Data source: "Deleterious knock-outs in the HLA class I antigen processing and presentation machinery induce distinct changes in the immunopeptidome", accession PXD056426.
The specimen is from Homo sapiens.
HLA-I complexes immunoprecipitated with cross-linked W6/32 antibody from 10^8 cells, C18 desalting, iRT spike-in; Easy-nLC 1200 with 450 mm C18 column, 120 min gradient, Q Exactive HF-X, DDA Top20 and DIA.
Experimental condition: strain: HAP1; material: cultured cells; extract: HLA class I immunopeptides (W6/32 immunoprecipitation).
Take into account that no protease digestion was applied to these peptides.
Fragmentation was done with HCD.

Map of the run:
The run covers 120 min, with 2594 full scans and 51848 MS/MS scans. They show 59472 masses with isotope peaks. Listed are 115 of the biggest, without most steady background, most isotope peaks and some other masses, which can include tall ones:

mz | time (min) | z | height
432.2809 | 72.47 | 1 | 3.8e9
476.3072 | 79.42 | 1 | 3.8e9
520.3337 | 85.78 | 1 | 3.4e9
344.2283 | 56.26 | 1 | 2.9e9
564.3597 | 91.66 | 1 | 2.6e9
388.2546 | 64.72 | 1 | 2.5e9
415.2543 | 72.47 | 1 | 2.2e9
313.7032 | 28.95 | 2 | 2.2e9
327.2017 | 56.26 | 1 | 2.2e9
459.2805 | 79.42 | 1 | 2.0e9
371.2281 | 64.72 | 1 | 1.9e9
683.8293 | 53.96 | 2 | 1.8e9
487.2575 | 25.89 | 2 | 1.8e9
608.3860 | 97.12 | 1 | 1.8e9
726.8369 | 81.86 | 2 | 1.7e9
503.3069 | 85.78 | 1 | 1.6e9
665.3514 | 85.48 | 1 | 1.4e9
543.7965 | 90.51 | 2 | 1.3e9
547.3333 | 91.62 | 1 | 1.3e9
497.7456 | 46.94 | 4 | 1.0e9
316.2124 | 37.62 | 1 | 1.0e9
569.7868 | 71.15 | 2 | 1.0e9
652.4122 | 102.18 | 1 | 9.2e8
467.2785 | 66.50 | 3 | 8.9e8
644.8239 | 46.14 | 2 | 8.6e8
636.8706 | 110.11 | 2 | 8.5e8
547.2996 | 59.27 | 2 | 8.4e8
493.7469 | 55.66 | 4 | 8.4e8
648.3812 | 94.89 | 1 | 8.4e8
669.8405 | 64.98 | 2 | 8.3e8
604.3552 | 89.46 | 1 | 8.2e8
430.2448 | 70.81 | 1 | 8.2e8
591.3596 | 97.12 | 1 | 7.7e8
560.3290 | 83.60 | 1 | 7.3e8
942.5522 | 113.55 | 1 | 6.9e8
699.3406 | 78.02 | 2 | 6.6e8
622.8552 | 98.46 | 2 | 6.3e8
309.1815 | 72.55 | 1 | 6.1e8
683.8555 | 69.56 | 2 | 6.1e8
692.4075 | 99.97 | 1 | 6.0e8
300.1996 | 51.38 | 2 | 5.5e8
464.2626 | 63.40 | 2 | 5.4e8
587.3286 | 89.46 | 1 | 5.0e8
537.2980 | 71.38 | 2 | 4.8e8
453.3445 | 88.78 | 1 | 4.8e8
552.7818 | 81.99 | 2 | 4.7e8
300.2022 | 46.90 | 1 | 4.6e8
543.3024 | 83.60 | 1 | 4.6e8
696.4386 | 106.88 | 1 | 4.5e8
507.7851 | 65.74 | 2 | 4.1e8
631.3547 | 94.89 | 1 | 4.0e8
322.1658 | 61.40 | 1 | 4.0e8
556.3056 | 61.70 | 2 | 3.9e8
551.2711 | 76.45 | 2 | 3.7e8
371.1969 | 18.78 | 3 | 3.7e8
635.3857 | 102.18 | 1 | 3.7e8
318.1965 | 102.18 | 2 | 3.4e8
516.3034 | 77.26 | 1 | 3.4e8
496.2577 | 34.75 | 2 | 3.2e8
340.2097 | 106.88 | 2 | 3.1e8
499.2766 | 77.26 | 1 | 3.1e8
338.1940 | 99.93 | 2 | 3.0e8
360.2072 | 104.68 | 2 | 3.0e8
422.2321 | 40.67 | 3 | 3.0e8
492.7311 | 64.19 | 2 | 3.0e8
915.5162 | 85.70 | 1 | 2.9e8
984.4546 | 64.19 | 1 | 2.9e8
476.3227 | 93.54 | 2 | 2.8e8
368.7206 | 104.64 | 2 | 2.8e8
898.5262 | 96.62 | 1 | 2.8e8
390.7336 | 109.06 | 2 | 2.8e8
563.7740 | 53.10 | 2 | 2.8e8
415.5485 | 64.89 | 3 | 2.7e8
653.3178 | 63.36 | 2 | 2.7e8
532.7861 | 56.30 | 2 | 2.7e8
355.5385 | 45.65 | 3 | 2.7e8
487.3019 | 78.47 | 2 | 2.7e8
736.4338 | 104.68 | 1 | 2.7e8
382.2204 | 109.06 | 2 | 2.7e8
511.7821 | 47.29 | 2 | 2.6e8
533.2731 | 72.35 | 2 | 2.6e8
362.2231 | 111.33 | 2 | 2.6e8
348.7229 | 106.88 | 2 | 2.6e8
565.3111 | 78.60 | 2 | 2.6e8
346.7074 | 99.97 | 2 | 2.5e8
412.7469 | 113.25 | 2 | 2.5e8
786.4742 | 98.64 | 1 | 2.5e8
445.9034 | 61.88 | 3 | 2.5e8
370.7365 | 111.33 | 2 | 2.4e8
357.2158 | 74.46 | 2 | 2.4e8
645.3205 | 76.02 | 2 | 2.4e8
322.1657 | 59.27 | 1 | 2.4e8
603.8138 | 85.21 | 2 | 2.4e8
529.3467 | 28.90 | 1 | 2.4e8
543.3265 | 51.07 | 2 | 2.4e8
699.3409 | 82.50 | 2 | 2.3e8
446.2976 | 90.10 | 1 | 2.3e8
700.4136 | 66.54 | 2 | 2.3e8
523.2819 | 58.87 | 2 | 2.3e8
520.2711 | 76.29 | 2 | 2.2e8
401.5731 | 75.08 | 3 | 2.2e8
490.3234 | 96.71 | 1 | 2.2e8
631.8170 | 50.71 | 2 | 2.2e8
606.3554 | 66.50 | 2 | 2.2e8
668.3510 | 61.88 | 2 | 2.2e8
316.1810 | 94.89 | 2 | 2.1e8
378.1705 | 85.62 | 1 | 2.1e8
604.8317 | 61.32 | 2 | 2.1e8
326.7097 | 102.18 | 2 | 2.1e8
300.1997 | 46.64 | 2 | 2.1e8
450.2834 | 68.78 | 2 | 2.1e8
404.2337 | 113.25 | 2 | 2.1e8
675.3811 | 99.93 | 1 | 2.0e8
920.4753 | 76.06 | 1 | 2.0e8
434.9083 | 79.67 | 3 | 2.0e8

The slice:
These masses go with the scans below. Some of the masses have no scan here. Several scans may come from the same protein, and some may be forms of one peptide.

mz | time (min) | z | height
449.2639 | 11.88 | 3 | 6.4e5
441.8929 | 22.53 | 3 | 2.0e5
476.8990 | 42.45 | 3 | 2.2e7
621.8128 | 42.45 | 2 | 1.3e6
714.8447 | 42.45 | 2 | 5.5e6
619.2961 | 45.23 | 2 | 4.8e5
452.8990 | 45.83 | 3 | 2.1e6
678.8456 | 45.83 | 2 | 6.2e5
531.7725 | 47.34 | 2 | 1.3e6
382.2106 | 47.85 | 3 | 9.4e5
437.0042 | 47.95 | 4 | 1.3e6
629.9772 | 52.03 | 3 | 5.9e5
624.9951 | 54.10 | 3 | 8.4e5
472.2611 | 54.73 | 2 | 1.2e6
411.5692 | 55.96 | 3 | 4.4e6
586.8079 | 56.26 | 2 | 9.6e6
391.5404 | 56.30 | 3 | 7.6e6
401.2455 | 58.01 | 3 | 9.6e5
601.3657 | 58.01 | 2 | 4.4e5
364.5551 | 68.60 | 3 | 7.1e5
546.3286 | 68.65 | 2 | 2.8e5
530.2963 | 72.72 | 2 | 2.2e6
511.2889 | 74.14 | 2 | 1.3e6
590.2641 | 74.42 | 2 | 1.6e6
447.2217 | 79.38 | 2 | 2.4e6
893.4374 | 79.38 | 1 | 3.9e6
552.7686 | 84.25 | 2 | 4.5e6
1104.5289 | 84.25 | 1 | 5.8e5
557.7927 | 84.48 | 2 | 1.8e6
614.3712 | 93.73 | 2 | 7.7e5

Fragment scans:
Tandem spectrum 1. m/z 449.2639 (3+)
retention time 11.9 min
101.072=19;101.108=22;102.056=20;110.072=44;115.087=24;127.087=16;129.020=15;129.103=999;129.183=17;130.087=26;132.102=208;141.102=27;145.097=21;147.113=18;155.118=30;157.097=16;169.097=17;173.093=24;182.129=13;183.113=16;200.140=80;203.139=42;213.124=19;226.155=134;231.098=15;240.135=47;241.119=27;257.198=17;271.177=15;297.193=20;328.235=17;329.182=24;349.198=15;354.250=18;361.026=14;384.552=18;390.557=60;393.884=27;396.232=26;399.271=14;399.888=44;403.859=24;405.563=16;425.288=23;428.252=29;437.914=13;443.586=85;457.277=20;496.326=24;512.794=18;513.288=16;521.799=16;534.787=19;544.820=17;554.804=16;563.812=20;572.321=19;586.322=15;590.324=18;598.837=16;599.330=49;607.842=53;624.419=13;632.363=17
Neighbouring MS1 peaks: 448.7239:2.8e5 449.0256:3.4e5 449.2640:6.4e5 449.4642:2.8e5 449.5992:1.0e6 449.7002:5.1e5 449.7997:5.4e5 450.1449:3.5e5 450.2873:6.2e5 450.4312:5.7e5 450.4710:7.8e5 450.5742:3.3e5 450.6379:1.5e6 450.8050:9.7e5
Best hit: KEAKEKAKETAL
Conf.: confident, 99%
Peak annotations:
| m/z | ion |
|---|---|
| 132.102 | y1 |
| 443.586 | parent-NH3+++ |
| 607.842 | b11++ |
| 599.330 | b11-NH3++ |
| 240.135 | b2-H2O |
| 203.139 | y2 |
| 241.119 | b2-NH3 |
| 329.182 | b3 |
| 101.108 | a1 |
| 457.277 | b4 |
| 102.056 | imm. E |
| 563.812 | b10-NH3++ |
| 572.321 | b10++ |
| 512.794 | b9-H2O++ |
| 328.235 | int(KAK) |
| 544.820 | y10++ |
| 632.363 | y6 |
| 598.837 | b11-H2O++ |
| 521.799 | b9++ |
| 513.288 | b9-NH3++ |
| 586.322 | b5 |
| 349.198 | b6-NH3++ |

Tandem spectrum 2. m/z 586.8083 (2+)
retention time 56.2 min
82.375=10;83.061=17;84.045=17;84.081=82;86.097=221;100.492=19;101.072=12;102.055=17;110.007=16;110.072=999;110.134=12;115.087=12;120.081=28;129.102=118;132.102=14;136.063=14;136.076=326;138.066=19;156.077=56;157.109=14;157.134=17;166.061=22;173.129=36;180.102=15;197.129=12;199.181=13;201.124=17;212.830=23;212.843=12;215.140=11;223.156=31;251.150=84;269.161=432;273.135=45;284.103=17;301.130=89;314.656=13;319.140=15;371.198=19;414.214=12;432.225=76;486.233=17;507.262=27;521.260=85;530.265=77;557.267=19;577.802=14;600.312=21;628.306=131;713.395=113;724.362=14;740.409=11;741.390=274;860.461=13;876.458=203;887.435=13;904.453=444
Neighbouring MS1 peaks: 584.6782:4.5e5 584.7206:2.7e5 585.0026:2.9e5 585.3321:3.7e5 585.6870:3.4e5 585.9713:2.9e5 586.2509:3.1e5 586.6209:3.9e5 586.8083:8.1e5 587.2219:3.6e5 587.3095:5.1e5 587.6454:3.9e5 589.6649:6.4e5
Best hit: REAEAAIYHL
Conf.: confident, 99%
Peak annotations:
| m/z | ion |
|---|---|
| 110.072 | imm. H |
| 904.453 | b8 |
| 269.161 | y2 |
| 136.076 | imm. Y |
| 741.390 | b7 |
| 86.097 | imm. L/I |
| 876.458 | a8 |
| 628.306 | b6 |
| 713.395 | a7 |
| 301.130 | int(YH) |
| 521.260 | b9++ |
| 251.150 | y2-H2O |
| 432.225 | y3 |
| 273.135 | int(YH-CO) |
| 600.312 | a6 |
| 371.198 | b7++ |
| 557.267 | b5 |
| 102.055 | imm. E |
| 486.233 | b4 |
| 84.045 | imm. E-H2O |
| 724.362 | b7-NH3 |
| 132.102 | y1 |
| 577.802 | parent-H2O++ |
| 887.435 | b8-NH3 |
| 314.656 | b6++ |
| 414.214 | y3-H2O |

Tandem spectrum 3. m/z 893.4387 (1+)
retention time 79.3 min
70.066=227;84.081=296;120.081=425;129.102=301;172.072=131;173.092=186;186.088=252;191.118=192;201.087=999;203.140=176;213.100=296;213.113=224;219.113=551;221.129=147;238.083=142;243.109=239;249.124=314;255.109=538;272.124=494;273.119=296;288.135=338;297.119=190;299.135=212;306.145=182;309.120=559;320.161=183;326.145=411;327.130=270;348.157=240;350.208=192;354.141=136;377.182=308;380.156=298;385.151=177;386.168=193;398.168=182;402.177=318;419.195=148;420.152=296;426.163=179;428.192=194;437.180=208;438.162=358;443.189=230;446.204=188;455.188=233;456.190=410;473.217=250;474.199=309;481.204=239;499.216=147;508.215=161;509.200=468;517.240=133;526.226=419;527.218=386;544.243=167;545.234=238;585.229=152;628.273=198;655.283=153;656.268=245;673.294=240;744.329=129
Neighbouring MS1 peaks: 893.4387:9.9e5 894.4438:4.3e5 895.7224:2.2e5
Best hit: AEANGTFAL
Conf.: confident, 99%
Peak annotations:
| m/z | ion |
|---|---|
| 201.087 | b2 |
| 255.109 | int(NGT-H2O) |
| 272.124 | b3 |
| 120.081 | imm. F |
| 526.226 | b6-H2O |
| 288.135 | int(GTF-H2O) |
| 377.182 | int(GTFA) |
| 273.119 | int(NGT) |
| 673.294 | b7-H2O |
| 243.109 | int(ANG) |
| 443.189 | b5 |
| 386.168 | b4 |
| 350.208 | y3 |
| 173.092 | a2 |
| 320.161 | int(TFA) |
| 306.145 | int(GTF) |
| 426.163 | b5-NH3 |
| 203.140 | y2 |
| 744.329 | b8-H2O |

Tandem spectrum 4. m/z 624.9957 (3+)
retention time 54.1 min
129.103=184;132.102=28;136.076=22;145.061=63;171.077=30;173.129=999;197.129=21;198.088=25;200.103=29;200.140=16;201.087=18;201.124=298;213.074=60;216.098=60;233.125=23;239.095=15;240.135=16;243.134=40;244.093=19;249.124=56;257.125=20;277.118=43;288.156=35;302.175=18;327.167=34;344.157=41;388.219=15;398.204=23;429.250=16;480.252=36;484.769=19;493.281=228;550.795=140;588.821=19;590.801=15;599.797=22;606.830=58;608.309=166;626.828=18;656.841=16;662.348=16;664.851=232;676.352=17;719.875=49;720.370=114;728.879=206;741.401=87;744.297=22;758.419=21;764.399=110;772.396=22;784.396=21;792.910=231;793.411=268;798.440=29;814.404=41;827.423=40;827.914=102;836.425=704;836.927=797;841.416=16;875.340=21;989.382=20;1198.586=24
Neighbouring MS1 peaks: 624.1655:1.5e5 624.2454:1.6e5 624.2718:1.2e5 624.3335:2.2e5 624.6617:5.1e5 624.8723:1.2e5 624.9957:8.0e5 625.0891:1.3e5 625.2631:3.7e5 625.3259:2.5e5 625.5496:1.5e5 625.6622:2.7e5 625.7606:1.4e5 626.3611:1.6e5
Best hit: no reliable match

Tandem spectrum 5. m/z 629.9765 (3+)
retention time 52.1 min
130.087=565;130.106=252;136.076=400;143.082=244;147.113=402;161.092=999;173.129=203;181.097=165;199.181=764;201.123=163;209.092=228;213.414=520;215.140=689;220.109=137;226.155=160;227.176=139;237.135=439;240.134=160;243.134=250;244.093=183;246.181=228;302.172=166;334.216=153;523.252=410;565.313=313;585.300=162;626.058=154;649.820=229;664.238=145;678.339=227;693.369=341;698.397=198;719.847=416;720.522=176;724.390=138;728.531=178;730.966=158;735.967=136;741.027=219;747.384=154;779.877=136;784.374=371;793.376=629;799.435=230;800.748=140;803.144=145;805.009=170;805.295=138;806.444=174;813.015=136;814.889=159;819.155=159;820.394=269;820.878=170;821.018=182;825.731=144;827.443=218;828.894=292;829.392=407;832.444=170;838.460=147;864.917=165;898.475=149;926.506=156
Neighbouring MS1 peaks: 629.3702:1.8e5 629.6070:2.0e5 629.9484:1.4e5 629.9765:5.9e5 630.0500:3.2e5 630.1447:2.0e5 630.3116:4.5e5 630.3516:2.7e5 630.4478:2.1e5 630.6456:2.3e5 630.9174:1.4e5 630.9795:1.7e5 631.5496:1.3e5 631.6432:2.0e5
Best hit: VHKSFVEVNEEGTEAAAA
Conf.: confident, 99%
Peak annotations:
| m/z | ion |
|---|---|
| 161.092 | y2 |
| 793.376 | b14++ |
| 237.135 | b2 |
| 719.847 | b13-H2O++ |
| 829.392 | b15++ 13C |
| 784.374 | b14-H2O++ |
| 828.894 | b15++ |
| 143.082 | y2-H2O |
| 649.820 | b11++ |
| 678.339 | b12++ |
| 827.443 | b7 |
| 698.397 | b6 |
| 585.300 | b10++ |
| 926.506 | b8 |

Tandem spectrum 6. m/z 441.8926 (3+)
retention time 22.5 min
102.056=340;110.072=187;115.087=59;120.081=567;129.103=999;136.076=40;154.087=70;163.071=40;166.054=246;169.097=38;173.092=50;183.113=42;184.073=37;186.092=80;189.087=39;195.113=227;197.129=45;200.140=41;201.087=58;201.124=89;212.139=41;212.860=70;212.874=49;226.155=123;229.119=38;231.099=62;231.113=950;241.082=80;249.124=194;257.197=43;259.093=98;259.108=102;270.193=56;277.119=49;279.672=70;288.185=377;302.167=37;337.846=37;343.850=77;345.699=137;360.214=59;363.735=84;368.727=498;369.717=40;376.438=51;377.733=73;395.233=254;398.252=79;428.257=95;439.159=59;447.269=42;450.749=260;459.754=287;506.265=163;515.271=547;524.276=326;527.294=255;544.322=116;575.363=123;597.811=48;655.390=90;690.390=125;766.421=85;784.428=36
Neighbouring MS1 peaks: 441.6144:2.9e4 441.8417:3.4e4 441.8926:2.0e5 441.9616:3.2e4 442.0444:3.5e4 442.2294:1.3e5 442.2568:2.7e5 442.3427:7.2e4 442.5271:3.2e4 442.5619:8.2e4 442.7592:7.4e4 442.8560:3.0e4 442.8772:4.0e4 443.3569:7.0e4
Best hit: not identified

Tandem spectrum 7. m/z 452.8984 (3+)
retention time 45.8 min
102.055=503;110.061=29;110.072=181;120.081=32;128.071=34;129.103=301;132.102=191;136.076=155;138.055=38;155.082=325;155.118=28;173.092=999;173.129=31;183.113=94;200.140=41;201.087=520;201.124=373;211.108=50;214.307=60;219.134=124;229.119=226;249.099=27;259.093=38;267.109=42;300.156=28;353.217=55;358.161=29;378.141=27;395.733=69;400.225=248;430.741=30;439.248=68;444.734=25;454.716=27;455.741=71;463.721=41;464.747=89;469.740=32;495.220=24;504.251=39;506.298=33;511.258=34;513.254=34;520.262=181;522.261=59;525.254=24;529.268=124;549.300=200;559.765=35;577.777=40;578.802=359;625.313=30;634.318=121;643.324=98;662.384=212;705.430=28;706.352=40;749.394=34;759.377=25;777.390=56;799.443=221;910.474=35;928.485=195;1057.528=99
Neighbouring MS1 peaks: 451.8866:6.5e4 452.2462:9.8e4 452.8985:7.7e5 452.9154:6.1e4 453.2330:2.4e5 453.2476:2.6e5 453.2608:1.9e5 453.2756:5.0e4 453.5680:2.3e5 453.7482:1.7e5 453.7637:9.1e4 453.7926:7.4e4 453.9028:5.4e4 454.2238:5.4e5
Best hit: AEVEEHLRSSSL
Conf.: confident, 99%
Peak annotations:
| m/z | ion |
|---|---|
| 173.092 | a2 |
| 201.087 | b2 |
| 102.055 | imm. E |
| 201.124 | y2-H2O |
| 578.802 | y10++ |
| 400.225 | y7++ |
| 229.119 | int(EV) |
| 799.443 | y7 |
| 662.384 | y6 |
| 549.300 | y5 |
| 928.485 | y8 |
| 132.102 | y1 |
| 520.262 | y9-H2O++ |
| 110.072 | imm. H |
| 219.134 | y2 |
| 529.268 | y9++ |
| 634.318 | y11-H2O++ |
| 1057.528 | y9 |
| 643.324 | y11++ |
| 464.747 | y8++ |
| 455.741 | y8-H2O++ |
| 211.108 | int(EV-H2O) |
| 267.109 | int(EH) |
| 259.093 | int(EE) |
| 910.474 | y8-H2O |
| 358.161 | int(EVE) |
| 300.156 | b3 |
| 249.099 | int(EH-H2O) |
| 495.220 | int(VEEH) |

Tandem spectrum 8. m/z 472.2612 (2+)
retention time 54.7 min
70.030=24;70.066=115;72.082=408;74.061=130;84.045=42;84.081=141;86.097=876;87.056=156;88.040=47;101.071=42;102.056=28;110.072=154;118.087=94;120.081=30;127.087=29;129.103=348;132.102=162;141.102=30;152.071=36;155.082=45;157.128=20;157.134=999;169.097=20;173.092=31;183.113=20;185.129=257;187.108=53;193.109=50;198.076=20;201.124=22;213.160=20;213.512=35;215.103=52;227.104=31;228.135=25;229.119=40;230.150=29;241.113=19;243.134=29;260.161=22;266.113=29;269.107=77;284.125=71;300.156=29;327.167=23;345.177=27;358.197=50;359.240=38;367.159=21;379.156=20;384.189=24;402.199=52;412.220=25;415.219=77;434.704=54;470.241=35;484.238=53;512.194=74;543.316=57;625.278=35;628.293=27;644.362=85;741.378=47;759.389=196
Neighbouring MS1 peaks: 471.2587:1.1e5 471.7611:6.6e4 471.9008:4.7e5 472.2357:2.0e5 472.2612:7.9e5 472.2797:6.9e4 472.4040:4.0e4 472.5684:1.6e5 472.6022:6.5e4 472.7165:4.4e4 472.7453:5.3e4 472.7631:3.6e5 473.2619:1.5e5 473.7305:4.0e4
Best hit: ALDTKGPEI
Conf.: confident, 99%
Peak annotations:
| m/z | ion |
|---|---|
| 157.134 | a2 |
| 86.097 | imm. L/I |
| 185.129 | b2 |
| 759.389 | y7 |
| 132.102 | y1 |
| 84.081 | imm. K-NH3 |
| 74.061 | imm. T |
| 70.066 | imm. P |
| 644.362 | y6 |
| 415.219 | y4 |
| 284.125 | int(GPE) |
| 543.316 | y5 |
| 402.199 | int(DTKG) |
| 358.197 | y3 |
| 741.378 | y7-H2O |
| 88.040 | imm. D |
| 155.082 | int(GP) |
| 84.045 | imm. E-H2O |
| 229.119 | int(LD) |
| 227.104 | int(PE) |
| 230.150 | int(TK) |
| 300.156 | b3 |
| 127.087 | int(GP-CO) |
| 243.134 | y2-H2O |
| 266.113 | int(GPE-H2O) |
| 102.056 | imm. E |
| 345.177 | int(DTK) |
| 412.220 | int(KGPE) |
| 327.167 | int(DTK-H2O) |
| 201.124 | int(LD-CO) |

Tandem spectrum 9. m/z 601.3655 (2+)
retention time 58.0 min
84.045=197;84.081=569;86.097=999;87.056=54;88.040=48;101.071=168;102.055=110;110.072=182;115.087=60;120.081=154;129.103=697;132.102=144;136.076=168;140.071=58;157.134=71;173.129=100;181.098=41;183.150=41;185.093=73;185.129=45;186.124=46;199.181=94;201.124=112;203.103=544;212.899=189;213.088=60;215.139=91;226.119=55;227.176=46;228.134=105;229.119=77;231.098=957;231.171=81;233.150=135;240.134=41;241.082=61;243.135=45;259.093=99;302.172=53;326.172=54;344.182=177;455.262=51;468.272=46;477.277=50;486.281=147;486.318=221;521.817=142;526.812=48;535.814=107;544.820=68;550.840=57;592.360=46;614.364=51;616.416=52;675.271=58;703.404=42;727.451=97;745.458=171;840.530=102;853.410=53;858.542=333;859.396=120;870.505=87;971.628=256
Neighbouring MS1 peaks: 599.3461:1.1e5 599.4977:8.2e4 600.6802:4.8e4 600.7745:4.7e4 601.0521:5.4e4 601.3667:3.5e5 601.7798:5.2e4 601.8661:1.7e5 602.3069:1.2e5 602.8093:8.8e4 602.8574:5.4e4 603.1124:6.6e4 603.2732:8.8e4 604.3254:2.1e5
Best hit: TEILERKTVL
Conf.: confident, 99%
Peak annotations:
| m/z | ion |
|---|---|
| 86.097 | imm. L/I |
| 231.098 | b2 |
| 84.081 | imm. K-NH3 |
| 203.103 | a2 |
| 858.542 | y7 |
| 971.628 | y8 |
| 486.318 | y8++ |
| 84.045 | imm. E-H2O |
| 344.182 | b3 |
| 745.458 | y6 |
| 486.281 | b8++ |
| 132.102 | y1 |
| 201.124 | int(TV) |
| 102.055 | imm. E |
| 535.814 | b9++ |
| 840.530 | y7-H2O |
| 173.129 | int(TV-CO) |
| 727.451 | y6-H2O |
| 199.181 | int(IL-CO) |
| 215.139 | int(EI-CO) |
| 870.505 | b7 |
| 231.171 | y2 |
| 213.088 | b2-H2O |
| 550.840 | y9++ |
| 326.172 | b3-H2O |
| 616.416 | y5 |
| 477.277 | b8-H2O++ |
| 526.812 | b9-H2O++ |
| 227.176 | int(IL) |
| 592.360 | parent-H2O++ |
| 243.135 | int(EI) |

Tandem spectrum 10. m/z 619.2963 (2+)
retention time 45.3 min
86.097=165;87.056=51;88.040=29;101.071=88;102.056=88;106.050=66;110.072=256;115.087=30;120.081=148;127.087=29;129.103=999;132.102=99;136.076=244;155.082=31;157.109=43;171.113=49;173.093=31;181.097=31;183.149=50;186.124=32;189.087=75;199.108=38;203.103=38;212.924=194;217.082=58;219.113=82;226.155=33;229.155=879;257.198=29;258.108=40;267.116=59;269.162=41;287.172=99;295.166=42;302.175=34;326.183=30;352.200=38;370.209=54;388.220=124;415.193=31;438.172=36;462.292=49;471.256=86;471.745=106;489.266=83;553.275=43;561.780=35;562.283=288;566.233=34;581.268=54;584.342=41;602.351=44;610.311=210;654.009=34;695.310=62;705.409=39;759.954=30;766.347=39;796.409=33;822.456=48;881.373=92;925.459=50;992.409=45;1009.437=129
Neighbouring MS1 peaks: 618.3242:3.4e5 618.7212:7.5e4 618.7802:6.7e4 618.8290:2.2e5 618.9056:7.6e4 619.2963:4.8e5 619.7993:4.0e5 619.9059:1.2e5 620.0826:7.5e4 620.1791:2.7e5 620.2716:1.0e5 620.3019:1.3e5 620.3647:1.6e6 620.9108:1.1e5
Best hit: SENLHNADQPL
Conf.: confident, 99%
Peak annotations:
| m/z | ion |
|---|---|
| 229.155 | y2 |
| 110.072 | imm. H |
| 86.097 | imm. L/I |
| 1009.437 | b9 |
| 132.102 | y1 |
| 881.373 | b8 |
| 101.071 | imm. Q |
| 102.056 | imm. E |
| 189.087 | a2 |
| 695.310 | b6 |
| 217.082 | b2 |
| 581.268 | b5 |
| 87.056 | imm. N |
| 992.409 | b9-NH3 |
| 553.275 | a5 |
| 766.347 | b7 |
| 438.172 | int(HNAD) |
| 88.040 | imm. D |

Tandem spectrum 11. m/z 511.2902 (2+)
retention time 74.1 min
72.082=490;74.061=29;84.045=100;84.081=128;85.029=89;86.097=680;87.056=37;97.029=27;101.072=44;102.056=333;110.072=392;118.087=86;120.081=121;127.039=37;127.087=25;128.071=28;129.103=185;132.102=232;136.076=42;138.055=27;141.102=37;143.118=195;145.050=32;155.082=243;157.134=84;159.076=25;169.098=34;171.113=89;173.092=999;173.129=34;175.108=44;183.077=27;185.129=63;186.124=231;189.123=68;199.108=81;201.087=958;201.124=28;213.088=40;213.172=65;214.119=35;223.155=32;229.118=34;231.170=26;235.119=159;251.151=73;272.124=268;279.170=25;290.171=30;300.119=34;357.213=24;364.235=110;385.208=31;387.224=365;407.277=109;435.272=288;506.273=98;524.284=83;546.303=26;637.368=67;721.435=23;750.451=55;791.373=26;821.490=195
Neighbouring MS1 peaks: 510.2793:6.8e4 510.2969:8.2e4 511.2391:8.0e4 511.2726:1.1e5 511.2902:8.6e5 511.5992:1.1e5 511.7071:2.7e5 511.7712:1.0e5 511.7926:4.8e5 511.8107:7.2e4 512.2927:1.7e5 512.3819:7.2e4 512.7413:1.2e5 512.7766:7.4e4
Best hit: AEALIHPTGL
Conf.: confident, 99%
Peak annotations:
| m/z | ion |
|---|---|
| 173.092 | a2 |
| 201.087 | b2 |
| 86.097 | imm. L/I |
| 110.072 | imm. H |
| 387.224 | y4 |
| 102.056 | imm. E |
| 435.272 | int(ALIH) |
| 272.124 | b3 |
| 132.102 | y1 |
| 821.490 | y8 |
| 235.119 | int(HP) |
| 364.235 | int(LIH) |
| 84.045 | imm. E-H2O |
| 506.273 | y5-H2O |
| 171.113 | y2-H2O |
| 157.134 | int(AL-CO) |
| 524.284 | y5 |
| 199.108 | int(PT) |
| 251.151 | int(IH) |
| 189.123 | y2 |
| 637.368 | y6 |
| 185.129 | int(AL) |
| 750.451 | y7 |
| 223.155 | int(IH-CO) |
| 385.208 | b4 |
| 290.171 | y3 |
| 74.061 | imm. T |
| 183.077 | b2-H2O |
| 159.076 | int(TG) |
| 357.213 | a4 |

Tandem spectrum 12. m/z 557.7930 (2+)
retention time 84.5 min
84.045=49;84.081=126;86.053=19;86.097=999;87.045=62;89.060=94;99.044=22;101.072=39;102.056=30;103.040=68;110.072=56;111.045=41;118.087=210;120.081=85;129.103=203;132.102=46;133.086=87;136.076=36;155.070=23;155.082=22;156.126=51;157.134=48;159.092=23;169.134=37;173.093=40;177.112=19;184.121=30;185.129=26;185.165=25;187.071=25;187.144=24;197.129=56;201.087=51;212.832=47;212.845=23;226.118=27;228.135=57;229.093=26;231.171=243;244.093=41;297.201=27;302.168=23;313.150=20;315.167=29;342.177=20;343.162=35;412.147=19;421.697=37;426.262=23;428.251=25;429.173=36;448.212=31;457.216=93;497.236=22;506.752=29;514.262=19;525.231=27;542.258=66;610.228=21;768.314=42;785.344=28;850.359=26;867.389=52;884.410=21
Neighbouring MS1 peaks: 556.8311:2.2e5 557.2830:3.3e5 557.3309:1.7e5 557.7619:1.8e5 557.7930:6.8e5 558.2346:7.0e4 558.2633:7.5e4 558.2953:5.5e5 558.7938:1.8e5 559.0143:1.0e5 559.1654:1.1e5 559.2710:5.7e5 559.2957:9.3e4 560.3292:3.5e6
Best hit: AENNLGEGVIV
Conf.: confident, 99%
Peak annotations:
| m/z | ion |
|---|---|
| 86.097 | imm. L/I |
| 231.171 | y2 |
| 118.087 | y1 |
| 542.258 | b5 |
| 228.135 | int(NL) |
| 867.389 | b9-NH3 |
| 201.087 | b2 |
| 84.045 | imm. E-H2O |
| 768.314 | b8-NH3 |
| 244.093 | int(EN) |
| 173.093 | a2 |
| 429.173 | b4 |
| 343.162 | int(GEGV) |
| 102.056 | imm. E |
| 785.344 | b8 |
| 525.231 | b5-NH3 |
| 229.093 | int(NN) |
| 187.071 | int(GE) |
| 884.410 | b9 |
| 342.177 | int(NNL) |
| 514.262 | a5 |
| 412.147 | b4-NH3 |

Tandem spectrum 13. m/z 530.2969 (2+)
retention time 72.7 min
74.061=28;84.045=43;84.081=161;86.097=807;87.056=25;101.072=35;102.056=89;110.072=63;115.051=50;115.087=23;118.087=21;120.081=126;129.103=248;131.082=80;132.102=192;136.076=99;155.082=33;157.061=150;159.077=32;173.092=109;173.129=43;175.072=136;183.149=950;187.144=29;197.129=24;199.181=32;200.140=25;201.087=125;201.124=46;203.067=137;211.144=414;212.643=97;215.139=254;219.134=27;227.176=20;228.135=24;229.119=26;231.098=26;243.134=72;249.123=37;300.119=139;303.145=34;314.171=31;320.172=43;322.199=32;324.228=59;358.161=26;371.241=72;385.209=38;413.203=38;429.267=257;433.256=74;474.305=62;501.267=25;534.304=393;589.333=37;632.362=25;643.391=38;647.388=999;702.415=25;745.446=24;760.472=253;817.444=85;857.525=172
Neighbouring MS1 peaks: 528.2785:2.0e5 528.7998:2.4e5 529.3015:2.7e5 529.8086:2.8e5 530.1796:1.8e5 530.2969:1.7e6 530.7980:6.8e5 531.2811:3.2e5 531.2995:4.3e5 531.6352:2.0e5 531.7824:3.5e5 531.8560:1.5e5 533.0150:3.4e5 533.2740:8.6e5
Best hit: SDPILYRPV
Conf.: confident, 99%
Peak annotations:
| m/z | ion |
|---|---|
| 647.388 | y5 |
| 183.149 | int(PI-CO) |
| 86.097 | imm. L/I |
| 211.144 | int(PI) |
| 534.304 | y4 |
| 429.267 | y7++ |
| 215.139 | y2 |
| 760.472 | y6 |
| 857.525 | y7 |
| 300.119 | b3 |
| 203.067 | b2 |
| 175.072 | a2 |
| 136.076 | imm. Y |
| 433.256 | int(LYR) |
| 371.241 | y3 |
| 324.228 | int(PIL) |
| 320.172 | int(YR) |
| 385.209 | a4 |
| 413.203 | b4 |
| 643.391 | int(PILYR) |
| 199.181 | int(IL-CO) |
| 197.129 | y2-H2O |
| 118.087 | y1 |
| 227.176 | int(IL) |

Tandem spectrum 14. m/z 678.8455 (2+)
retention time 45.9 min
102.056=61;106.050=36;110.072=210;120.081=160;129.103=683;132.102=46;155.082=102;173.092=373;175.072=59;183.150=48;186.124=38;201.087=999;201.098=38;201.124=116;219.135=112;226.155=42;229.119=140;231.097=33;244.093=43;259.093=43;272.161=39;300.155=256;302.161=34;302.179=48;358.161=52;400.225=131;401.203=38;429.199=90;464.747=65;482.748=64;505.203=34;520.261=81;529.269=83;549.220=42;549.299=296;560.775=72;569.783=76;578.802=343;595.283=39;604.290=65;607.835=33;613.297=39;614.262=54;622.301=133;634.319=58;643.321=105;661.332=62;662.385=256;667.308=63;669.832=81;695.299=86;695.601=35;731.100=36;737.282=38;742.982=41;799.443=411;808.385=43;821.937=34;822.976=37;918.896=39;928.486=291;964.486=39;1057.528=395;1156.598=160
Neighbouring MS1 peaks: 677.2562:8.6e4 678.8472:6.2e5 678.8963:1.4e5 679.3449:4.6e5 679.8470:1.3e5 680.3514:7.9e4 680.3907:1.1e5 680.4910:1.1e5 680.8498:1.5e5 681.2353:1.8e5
Same neutral mass as scan 7, in a different charge state and at about the same time. The peaks in common include that scan's y7, y7++, y8, y8++, y9, y9++, y10++ and y11++.
Best hit: AEVEEHLRSSSL
Conf.: confident, 99%
Peak annotations:
| m/z | ion |
|---|---|
| 201.087 | b2 |
| 799.443 | y7 |
| 1057.528 | y9 |
| 173.092 | a2 |
| 578.802 | y10++ |
| 549.299 | y5 |
| 928.486 | y8 |
| 662.385 | y6 |
| 300.155 | b3 |
| 110.072 | imm. H |
| 1156.598 | y10 |
| 229.119 | int(EV) |
| 400.225 | y7++ |
| 201.124 | y2-H2O |
| 219.135 | y2 |
| 643.321 | y11++ |
| 429.199 | b4 |
| 695.299 | b6 |
| 529.269 | y9++ |
| 520.261 | y9-H2O++ |
| 669.832 | parent-H2O++ |
| 569.783 | b10++ |
| 560.775 | b10-H2O++ |
| 464.747 | y8++ |
| 604.290 | b11-H2O++ |
| 482.748 | b8++ |
| 667.308 | a6 |
| 102.056 | imm. E |
| 175.072 | int(SS) |
| 634.319 | y11-H2O++ |
| 358.161 | int(EVE) |
| 132.102 | y1 |
| 259.093 | int(EE) |
| 808.385 | b7 |
| 613.297 | b11++ |
| 272.161 | a3 |
| 964.486 | b8 |
| 401.203 | a4 |
| 231.097 | int(EE-CO) |

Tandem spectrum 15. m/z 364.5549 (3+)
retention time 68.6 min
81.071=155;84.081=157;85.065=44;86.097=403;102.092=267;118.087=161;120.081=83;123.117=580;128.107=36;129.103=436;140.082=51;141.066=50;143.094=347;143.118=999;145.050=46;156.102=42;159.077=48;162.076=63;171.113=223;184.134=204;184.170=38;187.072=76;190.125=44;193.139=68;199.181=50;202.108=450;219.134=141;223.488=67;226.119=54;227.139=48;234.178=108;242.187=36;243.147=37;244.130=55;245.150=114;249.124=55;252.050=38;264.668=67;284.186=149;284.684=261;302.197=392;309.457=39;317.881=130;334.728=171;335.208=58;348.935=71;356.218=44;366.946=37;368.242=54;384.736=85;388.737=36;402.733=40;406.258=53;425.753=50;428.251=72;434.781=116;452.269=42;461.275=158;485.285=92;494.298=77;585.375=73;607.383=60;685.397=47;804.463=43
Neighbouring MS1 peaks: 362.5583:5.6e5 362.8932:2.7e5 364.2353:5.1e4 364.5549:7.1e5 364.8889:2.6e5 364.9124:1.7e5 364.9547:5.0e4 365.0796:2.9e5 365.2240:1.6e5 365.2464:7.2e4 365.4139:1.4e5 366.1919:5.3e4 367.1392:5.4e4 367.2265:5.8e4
Best hit: AVADKIKFTV
Conf.: confident, 99%
Peak annotations:
| m/z | ion |
|---|---|
| 143.118 | a2 |
| 86.097 | imm. L/I |
| 171.113 | b2 |
| 118.087 | y1 |
| 461.275 | y8++ |
| 84.081 | imm. K-NH3 |
| 219.134 | y2 |
| 120.081 | imm. F |
| 494.298 | y4 |
| 428.251 | int(ADKI) |
| 607.383 | y5 |
| 368.242 | y6++ |
| 425.753 | y7++ |
| 452.269 | y8-H2O++ |

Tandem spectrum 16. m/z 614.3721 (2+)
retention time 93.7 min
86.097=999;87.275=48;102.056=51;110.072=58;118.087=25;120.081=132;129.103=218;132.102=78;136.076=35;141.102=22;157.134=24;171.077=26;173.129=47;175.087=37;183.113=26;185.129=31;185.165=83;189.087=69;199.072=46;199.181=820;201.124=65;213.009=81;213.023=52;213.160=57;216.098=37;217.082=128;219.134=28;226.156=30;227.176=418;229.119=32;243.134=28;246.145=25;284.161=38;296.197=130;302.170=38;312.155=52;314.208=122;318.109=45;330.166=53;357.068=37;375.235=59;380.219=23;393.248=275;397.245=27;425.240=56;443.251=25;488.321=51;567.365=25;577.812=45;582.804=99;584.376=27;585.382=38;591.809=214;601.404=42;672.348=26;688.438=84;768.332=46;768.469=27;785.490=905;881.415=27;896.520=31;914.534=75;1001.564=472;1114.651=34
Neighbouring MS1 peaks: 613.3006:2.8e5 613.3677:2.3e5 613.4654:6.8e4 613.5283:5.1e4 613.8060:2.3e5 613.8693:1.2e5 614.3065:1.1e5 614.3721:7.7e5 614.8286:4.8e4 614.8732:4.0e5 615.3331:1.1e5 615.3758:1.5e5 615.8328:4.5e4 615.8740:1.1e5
Best hit: LLSEPSLLRTV
Conf.: confident, 99%
Peak annotations:
| m/z | ion |
|---|---|
| 86.097 | imm. L/I |
| 785.490 | y7 |
| 199.181 | a2 |
| 1001.564 | y9 |
| 227.176 | b2 |
| 393.248 | y7++ |
| 296.197 | b3-H2O |
| 217.082 | int(SE) |
| 314.208 | b3 |
| 688.438 | y6 |
| 914.534 | y8 |
| 189.087 | int(SE-CO) |
| 201.124 | y2-H2O |
| 375.235 | y3 |
| 425.240 | b4-H2O |
| 330.166 | int(LSE) |
| 312.155 | int(LSE-H2O) |
| 102.056 | imm. E |
| 488.321 | y4 |
| 199.072 | int(SE-H2O) |
| 601.404 | y5 |
| 1114.651 | y10 |
| 896.520 | y8-H2O |
| 219.134 | y2 |
| 584.376 | y5-NH3 |
| 768.469 | y7-NH3 |
| 118.087 | y1 |
| 443.251 | b4 |
| 567.365 | int(PSLLR) |

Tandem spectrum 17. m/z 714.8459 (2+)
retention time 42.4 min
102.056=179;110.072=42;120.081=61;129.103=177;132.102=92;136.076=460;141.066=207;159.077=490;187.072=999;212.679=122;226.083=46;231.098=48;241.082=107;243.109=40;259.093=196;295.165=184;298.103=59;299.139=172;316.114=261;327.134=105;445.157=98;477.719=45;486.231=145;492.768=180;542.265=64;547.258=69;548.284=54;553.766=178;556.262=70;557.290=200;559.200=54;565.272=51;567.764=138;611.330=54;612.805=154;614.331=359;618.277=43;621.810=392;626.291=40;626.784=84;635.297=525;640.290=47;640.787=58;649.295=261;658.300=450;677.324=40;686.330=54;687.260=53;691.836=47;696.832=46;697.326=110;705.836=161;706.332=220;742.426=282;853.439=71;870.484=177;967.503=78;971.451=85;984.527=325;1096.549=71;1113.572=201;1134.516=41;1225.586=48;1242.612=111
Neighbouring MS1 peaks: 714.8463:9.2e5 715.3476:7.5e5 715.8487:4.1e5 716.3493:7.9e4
Best hit: GEEENQKRYYL
Conf.: confident, 99%
Peak annotations:
| m/z | ion |
|---|---|
| 187.072 | b2 |
| 159.077 | a2 |
| 136.076 | imm. Y |
| 621.810 | y9++ |
| 614.331 | y4 |
| 984.527 | y7 |
| 742.426 | y5 |
| 316.114 | b3 |
| 649.295 | b10++ |
| 706.332 | parent-NH3++ |
| 1113.572 | y8 |
| 557.290 | y8++ |
| 259.093 | int(EE) |
| 295.165 | y2 |
| 492.768 | y7++ |
| 102.056 | imm. E |
| 870.484 | y6 |
| 299.139 | int(YY-CO) |
| 705.836 | parent-H2O++ |
| 612.805 | y9-H2O++ |
| 486.231 | b8++ |
| 567.764 | b9++ |
| 1242.612 | y9 |
| 241.082 | int(EE-H2O) |
| 327.134 | int(YY) |
| 445.157 | b4 |
| 132.102 | y1 |
| 971.451 | b8 |
| 967.503 | y7-NH3 |
| 1096.549 | y8-NH3 |
| 298.103 | b3-H2O |
| 640.787 | b10-NH3++ |
| 548.284 | y8-H2O++ |
| 686.330 | y10++ |
| 611.330 | int(KRYY) |
| 559.200 | b5 |
| 687.260 | b6 |
| 1225.586 | y9-NH3 |
| 231.098 | int(EE-CO) |
| 640.290 | b10-H2O++ |
| 477.719 | b8-NH3++ |
| 1134.516 | b9 |
| 677.324 | y10-H2O++ |
| 243.109 | int(NQ) |

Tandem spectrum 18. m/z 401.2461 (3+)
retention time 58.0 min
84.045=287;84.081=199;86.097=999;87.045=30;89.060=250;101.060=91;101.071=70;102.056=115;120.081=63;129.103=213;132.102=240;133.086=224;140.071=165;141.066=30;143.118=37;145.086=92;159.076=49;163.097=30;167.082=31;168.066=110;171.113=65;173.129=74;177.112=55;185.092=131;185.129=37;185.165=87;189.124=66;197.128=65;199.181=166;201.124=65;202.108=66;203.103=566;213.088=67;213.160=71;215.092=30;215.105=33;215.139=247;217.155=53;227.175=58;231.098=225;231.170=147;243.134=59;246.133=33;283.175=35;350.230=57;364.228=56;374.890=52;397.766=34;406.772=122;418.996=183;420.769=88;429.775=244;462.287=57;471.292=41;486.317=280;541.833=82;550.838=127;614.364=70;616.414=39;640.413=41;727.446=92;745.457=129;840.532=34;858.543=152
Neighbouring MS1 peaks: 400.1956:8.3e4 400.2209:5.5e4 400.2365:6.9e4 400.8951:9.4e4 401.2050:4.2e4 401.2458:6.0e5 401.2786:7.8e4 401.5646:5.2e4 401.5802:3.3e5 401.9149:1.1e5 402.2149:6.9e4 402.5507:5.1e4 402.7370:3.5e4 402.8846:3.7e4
Same neutral mass as scan 9, in a different charge state and at about the same time. The peaks in common include that scan's b2, y1, y2, y5, y6, y7, y8++ and y9++.
Best hit: TEILERKTVL
Conf.: confident, 99%
Peak annotations:
| m/z | ion |
|---|---|
| 86.097 | imm. L/I |
| 203.103 | a2 |
| 84.045 | imm. E-H2O |
| 486.317 | y8++ |
| 215.139 | int(EI-CO) |
| 429.775 | y7++ |
| 132.102 | y1 |
| 231.098 | b2 |
| 84.081 | imm. K-NH3 |
| 199.181 | int(IL-CO) |
| 858.543 | y7 |
| 231.170 | y2 |
| 745.457 | y6 |
| 550.838 | y9++ |
| 102.056 | imm. E |
| 727.446 | y6-H2O |
| 420.769 | y7-H2O++ |
| 541.833 | y9-H2O++ |
| 173.129 | int(TV-CO) |
| 213.160 | y2-H2O |
| 213.088 | b2-H2O |
| 201.124 | int(TV) |
| 243.134 | int(EI) |
| 227.175 | int(IL) |
| 364.228 | y6-H2O++ |
| 616.414 | y5 |
| 840.532 | y7-H2O |

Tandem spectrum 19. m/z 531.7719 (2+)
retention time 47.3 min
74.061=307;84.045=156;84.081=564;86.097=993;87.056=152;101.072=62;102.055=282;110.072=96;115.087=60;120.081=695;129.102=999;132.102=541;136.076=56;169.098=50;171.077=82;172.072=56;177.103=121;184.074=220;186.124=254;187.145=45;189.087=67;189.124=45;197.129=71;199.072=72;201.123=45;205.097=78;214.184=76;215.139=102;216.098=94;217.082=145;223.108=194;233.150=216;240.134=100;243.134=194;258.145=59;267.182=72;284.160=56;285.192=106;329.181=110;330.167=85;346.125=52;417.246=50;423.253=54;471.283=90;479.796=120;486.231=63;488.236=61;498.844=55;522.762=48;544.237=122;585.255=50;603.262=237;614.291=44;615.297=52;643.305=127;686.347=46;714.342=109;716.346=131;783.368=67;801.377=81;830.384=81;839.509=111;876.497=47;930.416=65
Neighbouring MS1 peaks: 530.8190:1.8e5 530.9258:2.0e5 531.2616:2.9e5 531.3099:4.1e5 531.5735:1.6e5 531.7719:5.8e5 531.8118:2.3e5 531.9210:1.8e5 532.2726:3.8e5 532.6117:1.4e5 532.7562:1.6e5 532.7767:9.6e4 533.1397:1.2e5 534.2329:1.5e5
Best hit: KETEDINTL
Conf.: confident, 99%
Peak annotations:
| m/z | ion |
|---|---|
| 86.097 | imm. L/I |
| 84.081 | imm. K-NH3 |
| 132.102 | y1 |
| 74.061 | imm. T |
| 102.055 | imm. E |
| 603.262 | b5 |
| 233.150 | y2 |
| 84.045 | imm. E-H2O |
| 87.056 | imm. N |
| 716.346 | b6 |
| 329.181 | y3-H2O |
| 215.139 | y2-H2O |
| 240.134 | b2-H2O |
| 330.167 | y3-NH3 |
| 830.384 | b7 |
| 488.236 | b4 |
| 258.145 | b2 |
| 346.125 | int(TED) |
| 585.255 | b5-H2O |
| 522.762 | parent-H2O++ |

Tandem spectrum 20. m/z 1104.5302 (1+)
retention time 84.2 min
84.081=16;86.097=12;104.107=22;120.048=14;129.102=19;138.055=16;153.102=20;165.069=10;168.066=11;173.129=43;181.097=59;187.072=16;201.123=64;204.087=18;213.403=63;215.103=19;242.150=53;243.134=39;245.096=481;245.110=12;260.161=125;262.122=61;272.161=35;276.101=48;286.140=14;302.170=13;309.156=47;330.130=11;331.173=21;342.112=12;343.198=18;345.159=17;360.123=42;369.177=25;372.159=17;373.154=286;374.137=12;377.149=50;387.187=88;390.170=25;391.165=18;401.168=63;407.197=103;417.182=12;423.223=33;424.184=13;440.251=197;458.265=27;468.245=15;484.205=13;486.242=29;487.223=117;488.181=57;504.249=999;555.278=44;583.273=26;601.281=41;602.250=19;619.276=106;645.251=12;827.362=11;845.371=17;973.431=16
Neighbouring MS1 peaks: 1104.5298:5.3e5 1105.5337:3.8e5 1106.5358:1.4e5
Best hit: SLADVDPM[Oxidation]QL
Conf.: confident, 99%
Peak annotations:
| m/z | ion |
|---|---|
| 504.249 | y4 |
| 245.096 | int(PM[Oxidation]) |
| 373.154 | int(PM[Oxidation]Q) |
| 440.251 | y4-CH4SO |
| 260.161 | y2 |
| 619.276 | y5 |
| 407.197 | y3 |
| 387.187 | b4 |
| 201.123 | b2 |
| 401.168 | int(ADVD) |
| 488.181 | int(DPM[Oxidation]Q) |
| 242.150 | y2-H2O |
| 276.101 | int(M[Oxidation]Q) |
| 555.278 | y5-CH4SO |
| 173.129 | a2 |
| 360.123 | int(DPM[Oxidation]) |
| 601.281 | b6 |
| 272.161 | b3 |
| 486.242 | y4-H2O |
| 583.273 | b6-H2O |
| 602.250 | y5-NH3 |
| 215.103 | int(DV) |
| 343.198 | y3-CH4SO |
| 845.371 | b8 |
| 187.072 | int(AD) |
| 973.431 | b9 |
| 468.245 | b5-H2O |
| 286.140 | int(ADV) |
| 86.097 | imm. L/I |
| 330.130 | int(DVD) |
| 827.362 | b8-H2O |

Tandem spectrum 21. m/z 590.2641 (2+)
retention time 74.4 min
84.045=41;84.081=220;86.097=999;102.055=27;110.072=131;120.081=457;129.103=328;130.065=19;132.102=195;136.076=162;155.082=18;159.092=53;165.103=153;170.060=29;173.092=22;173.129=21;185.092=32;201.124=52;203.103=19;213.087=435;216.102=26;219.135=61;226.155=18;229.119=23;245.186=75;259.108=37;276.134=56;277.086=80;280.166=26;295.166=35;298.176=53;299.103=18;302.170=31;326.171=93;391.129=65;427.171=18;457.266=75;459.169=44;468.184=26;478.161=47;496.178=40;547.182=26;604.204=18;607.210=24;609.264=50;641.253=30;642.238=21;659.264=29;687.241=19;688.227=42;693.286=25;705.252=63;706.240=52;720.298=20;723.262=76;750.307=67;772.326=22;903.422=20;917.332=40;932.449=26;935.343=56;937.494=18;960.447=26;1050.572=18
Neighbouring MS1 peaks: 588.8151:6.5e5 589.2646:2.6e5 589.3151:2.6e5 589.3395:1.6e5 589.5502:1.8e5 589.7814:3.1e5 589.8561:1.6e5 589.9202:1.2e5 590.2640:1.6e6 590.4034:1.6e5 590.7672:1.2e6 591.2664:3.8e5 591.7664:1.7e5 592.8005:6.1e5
Best hit: M[Oxidation]ENSSGTPDIL
Conf.: confident, 99%
Peak annotations:
| m/z | ion |
|---|---|
| 86.097 | imm. L/I |
| 213.087 | b2-CH4SO |
| 132.102 | y1 |
| 326.171 | int(PDI) |
| 277.086 | b2 |
| 723.262 | b7 |
| 245.186 | y2 |
| 457.266 | y4 |
| 391.129 | b3 |
| 705.252 | b7-H2O |
| 935.343 | b9 |
| 706.240 | b7-NH3 |
| 478.161 | b4 |
| 84.045 | imm. E-H2O |
| 917.332 | b9-H2O |
| 659.264 | b7-CH4SO |
| 102.055 | imm. E |
| 547.182 | b5-H2O |
| 604.204 | b6-H2O |

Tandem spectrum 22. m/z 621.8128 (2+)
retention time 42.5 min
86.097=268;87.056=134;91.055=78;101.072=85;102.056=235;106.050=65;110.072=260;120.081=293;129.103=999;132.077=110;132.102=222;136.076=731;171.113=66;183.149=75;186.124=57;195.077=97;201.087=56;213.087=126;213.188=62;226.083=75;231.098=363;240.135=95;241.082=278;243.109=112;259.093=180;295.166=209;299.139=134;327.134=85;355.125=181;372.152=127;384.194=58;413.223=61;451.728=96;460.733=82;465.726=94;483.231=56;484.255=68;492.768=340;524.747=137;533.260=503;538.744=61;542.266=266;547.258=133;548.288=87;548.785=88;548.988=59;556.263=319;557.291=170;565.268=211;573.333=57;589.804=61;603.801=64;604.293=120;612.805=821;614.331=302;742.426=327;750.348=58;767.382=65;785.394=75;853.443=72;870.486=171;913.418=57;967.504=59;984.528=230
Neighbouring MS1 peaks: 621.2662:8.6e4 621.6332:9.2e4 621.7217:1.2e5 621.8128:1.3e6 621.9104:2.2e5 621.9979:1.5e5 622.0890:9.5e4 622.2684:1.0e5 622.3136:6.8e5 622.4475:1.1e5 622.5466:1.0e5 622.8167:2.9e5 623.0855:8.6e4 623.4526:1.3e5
Relative to scan 17, this peptide measures about 186.07 Da lighter. The peaks in common include scan 17's y1, y2, y4, y5, y6, y7, y7++ and y8++. Moved by the same mass, divided by the ion's charge: scan 17's b4 to 259.093 (b2 here), b8 to 785.394 (b6 here), b10++ to 556.263 (b8++ here).
Best hit: EENQKRYYL
Conf.: confident, 99%
Peak annotations:
| m/z | ion |
|---|---|
| 612.805 | parent-H2O++ |
| 136.076 | imm. Y |
| 231.098 | a2 |
| 492.768 | y7++ |
| 742.426 | y5 |
| 556.263 | b8++ |
| 614.331 | y4 |
| 241.082 | b2-H2O |
| 86.097 | imm. L/I |
| 102.056 | a1 |
| 984.528 | y7 |
| 132.102 | y1 |
| 295.166 | y2 |
| 355.125 | b3-H2O |
| 259.093 | b2 |
| 870.486 | y6 |
| 557.291 | y8++ |
| 299.139 | int(YY-CO) |
| 87.056 | imm. N |
| 547.258 | b8-H2O++ |
| 372.152 | int(ENQ) |
| 243.109 | int(NQ) |
| 465.726 | b7-H2O++ |
| 548.785 | y8-H2O++ 13C |
| 548.288 | y8-H2O++ |
| 101.072 | imm. Q |
| 327.134 | int(YY) |
| 785.394 | b6 |
| 484.255 | y7-NH3++ |
| 767.382 | b6-H2O |
| 967.504 | y7-NH3 |
| 384.194 | b6-H2O++ |

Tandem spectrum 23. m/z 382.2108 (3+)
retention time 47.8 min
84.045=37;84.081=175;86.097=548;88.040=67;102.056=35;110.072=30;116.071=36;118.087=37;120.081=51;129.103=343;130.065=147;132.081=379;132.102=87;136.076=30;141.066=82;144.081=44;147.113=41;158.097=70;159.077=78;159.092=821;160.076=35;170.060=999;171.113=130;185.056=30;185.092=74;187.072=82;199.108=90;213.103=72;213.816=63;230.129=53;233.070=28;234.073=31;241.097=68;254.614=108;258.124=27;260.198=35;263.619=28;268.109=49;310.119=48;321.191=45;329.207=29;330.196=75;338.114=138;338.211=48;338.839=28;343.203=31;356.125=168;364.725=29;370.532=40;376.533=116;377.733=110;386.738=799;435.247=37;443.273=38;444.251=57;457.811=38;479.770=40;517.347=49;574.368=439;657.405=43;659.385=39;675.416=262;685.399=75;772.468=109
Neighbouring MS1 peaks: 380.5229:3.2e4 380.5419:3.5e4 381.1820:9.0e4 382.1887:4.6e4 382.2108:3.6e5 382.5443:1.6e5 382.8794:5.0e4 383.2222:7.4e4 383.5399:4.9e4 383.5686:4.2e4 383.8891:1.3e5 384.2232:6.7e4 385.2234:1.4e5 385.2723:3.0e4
Best hit: WADPTGTRKL
Conf.: confident, 99%
Peak annotations:
| m/z | ion |
|---|---|
| 159.092 | imm. W |
| 386.738 | y7++ |
| 86.097 | imm. L/I |
| 574.368 | y5 |
| 675.416 | y6 |
| 84.081 | imm. K-NH3 |
| 171.113 | int(PT-CO) |
| 376.533 | parent-NH3+++ |
| 377.733 | y7-H2O++ |
| 772.468 | y7 |
| 199.108 | int(PT) |
| 132.102 | y1 |
| 187.072 | int(AD) |
| 141.066 | int(TG-H2O) |
| 159.077 | int(TG) |
| 88.040 | imm. D |
| 444.251 | y8++ |
| 230.129 | a2 |
| 517.347 | y4 |
| 338.211 | y6++ |
| 657.405 | y6-H2O |
| 479.770 | y9++ |
| 443.273 | int(GTRK) |
| 435.247 | y8-H2O++ |
| 260.198 | y2 |
| 329.207 | y6-H2O++ |
| 258.124 | b2 |

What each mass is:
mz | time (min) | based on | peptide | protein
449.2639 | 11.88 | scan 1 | KEAKEKAKETAL | PRELID1
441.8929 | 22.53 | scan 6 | no label | -
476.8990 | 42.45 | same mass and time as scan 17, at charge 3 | GEEENQKRYYL | ATAD2
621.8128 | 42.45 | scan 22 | EENQKRYYL | ATAD2
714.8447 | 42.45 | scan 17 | GEEENQKRYYL | ATAD2
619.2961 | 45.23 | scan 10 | SENLHNADQPL | EIF3CL (or a close relative)
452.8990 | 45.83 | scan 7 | AEVEEHLRSSSL | CRYM
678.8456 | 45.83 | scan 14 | AEVEEHLRSSSL | CRYM
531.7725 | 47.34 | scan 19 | KETEDINTL | GTF2IRD1
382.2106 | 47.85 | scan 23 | WADPTGTRKL | VPS13C
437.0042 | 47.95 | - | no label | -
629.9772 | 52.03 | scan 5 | VHKSFVEVNEEGTEAAAA | SERPINB6 (or a close relative)
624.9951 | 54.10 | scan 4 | no label | -
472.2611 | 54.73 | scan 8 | ALDTKGPEI | PKM (or a close relative)
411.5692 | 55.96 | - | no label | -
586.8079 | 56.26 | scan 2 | REAEAAIYHL | PKM
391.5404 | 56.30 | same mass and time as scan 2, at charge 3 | REAEAAIYHL | PKM
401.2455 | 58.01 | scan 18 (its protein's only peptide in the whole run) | TEILERKTVL | SPAG16 (rests on one peptide)
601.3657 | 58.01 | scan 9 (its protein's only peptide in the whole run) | TEILERKTVL | SPAG16 (rests on one peptide)
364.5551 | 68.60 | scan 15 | AVADKIKFTV | GTF2IRD1
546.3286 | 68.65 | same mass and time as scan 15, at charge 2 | AVADKIKFTV | GTF2IRD1
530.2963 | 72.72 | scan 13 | SDPILYRPV | PKM
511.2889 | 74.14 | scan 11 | AEALIHPTGL | CDH6
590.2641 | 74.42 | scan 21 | M[Oxidation]ENSSGTPDIL | AURKB
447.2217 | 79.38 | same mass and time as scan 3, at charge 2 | AEANGTFAL | SERPINB6
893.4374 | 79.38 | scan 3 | AEANGTFAL | SERPINB6
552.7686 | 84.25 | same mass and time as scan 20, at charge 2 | SLADVDPM[Oxidation]QL | ATAD2
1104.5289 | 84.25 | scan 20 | SLADVDPM[Oxidation]QL | ATAD2
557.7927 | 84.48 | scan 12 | AENNLGEGVIV | EIF3CL (or a close relative)
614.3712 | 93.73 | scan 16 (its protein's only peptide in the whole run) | LLSEPSLLRTV | FAAP24 (rests on one peptide)

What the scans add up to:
- Scans 2, 8 and 13: 3 peptides of Pyruvate kinase PKM (PKM, P14618). These scans cover residues 100-108, 111-119 and 383-392 of its 531 residues. 1 of the peptides could also come from a close relative.
- Scans 3 and 5: 2 peptides of Serpin B6 (SERPINB6, P35237). These scans cover residues 5-13 and 316-333 of its 376 residues. 1 of the peptides could also come from a close relative.
- Scans 10 and 12: 2 peptides of Eukaryotic translation initiation factor 3 subunit C-like protein (EIF3CL, B5ME19). These scans cover residues 363-373 and 429-439 of its 914 residues. Each could also come from a close relative.
- Scans 15 and 19: 2 peptides of General transcription factor II-I repeat domain-containing protein 1 (GTF2IRD1, Q9UHL9). These scans cover residues 343-351 and 768-777 of its 959 residues.
- Scans 17, 20 and 22: 3 peptides of ATPase family AAA domain-containing protein 2 (ATAD2, Q6PL18). These scans cover residues 286-296 and 410-419 of its 1390 residues.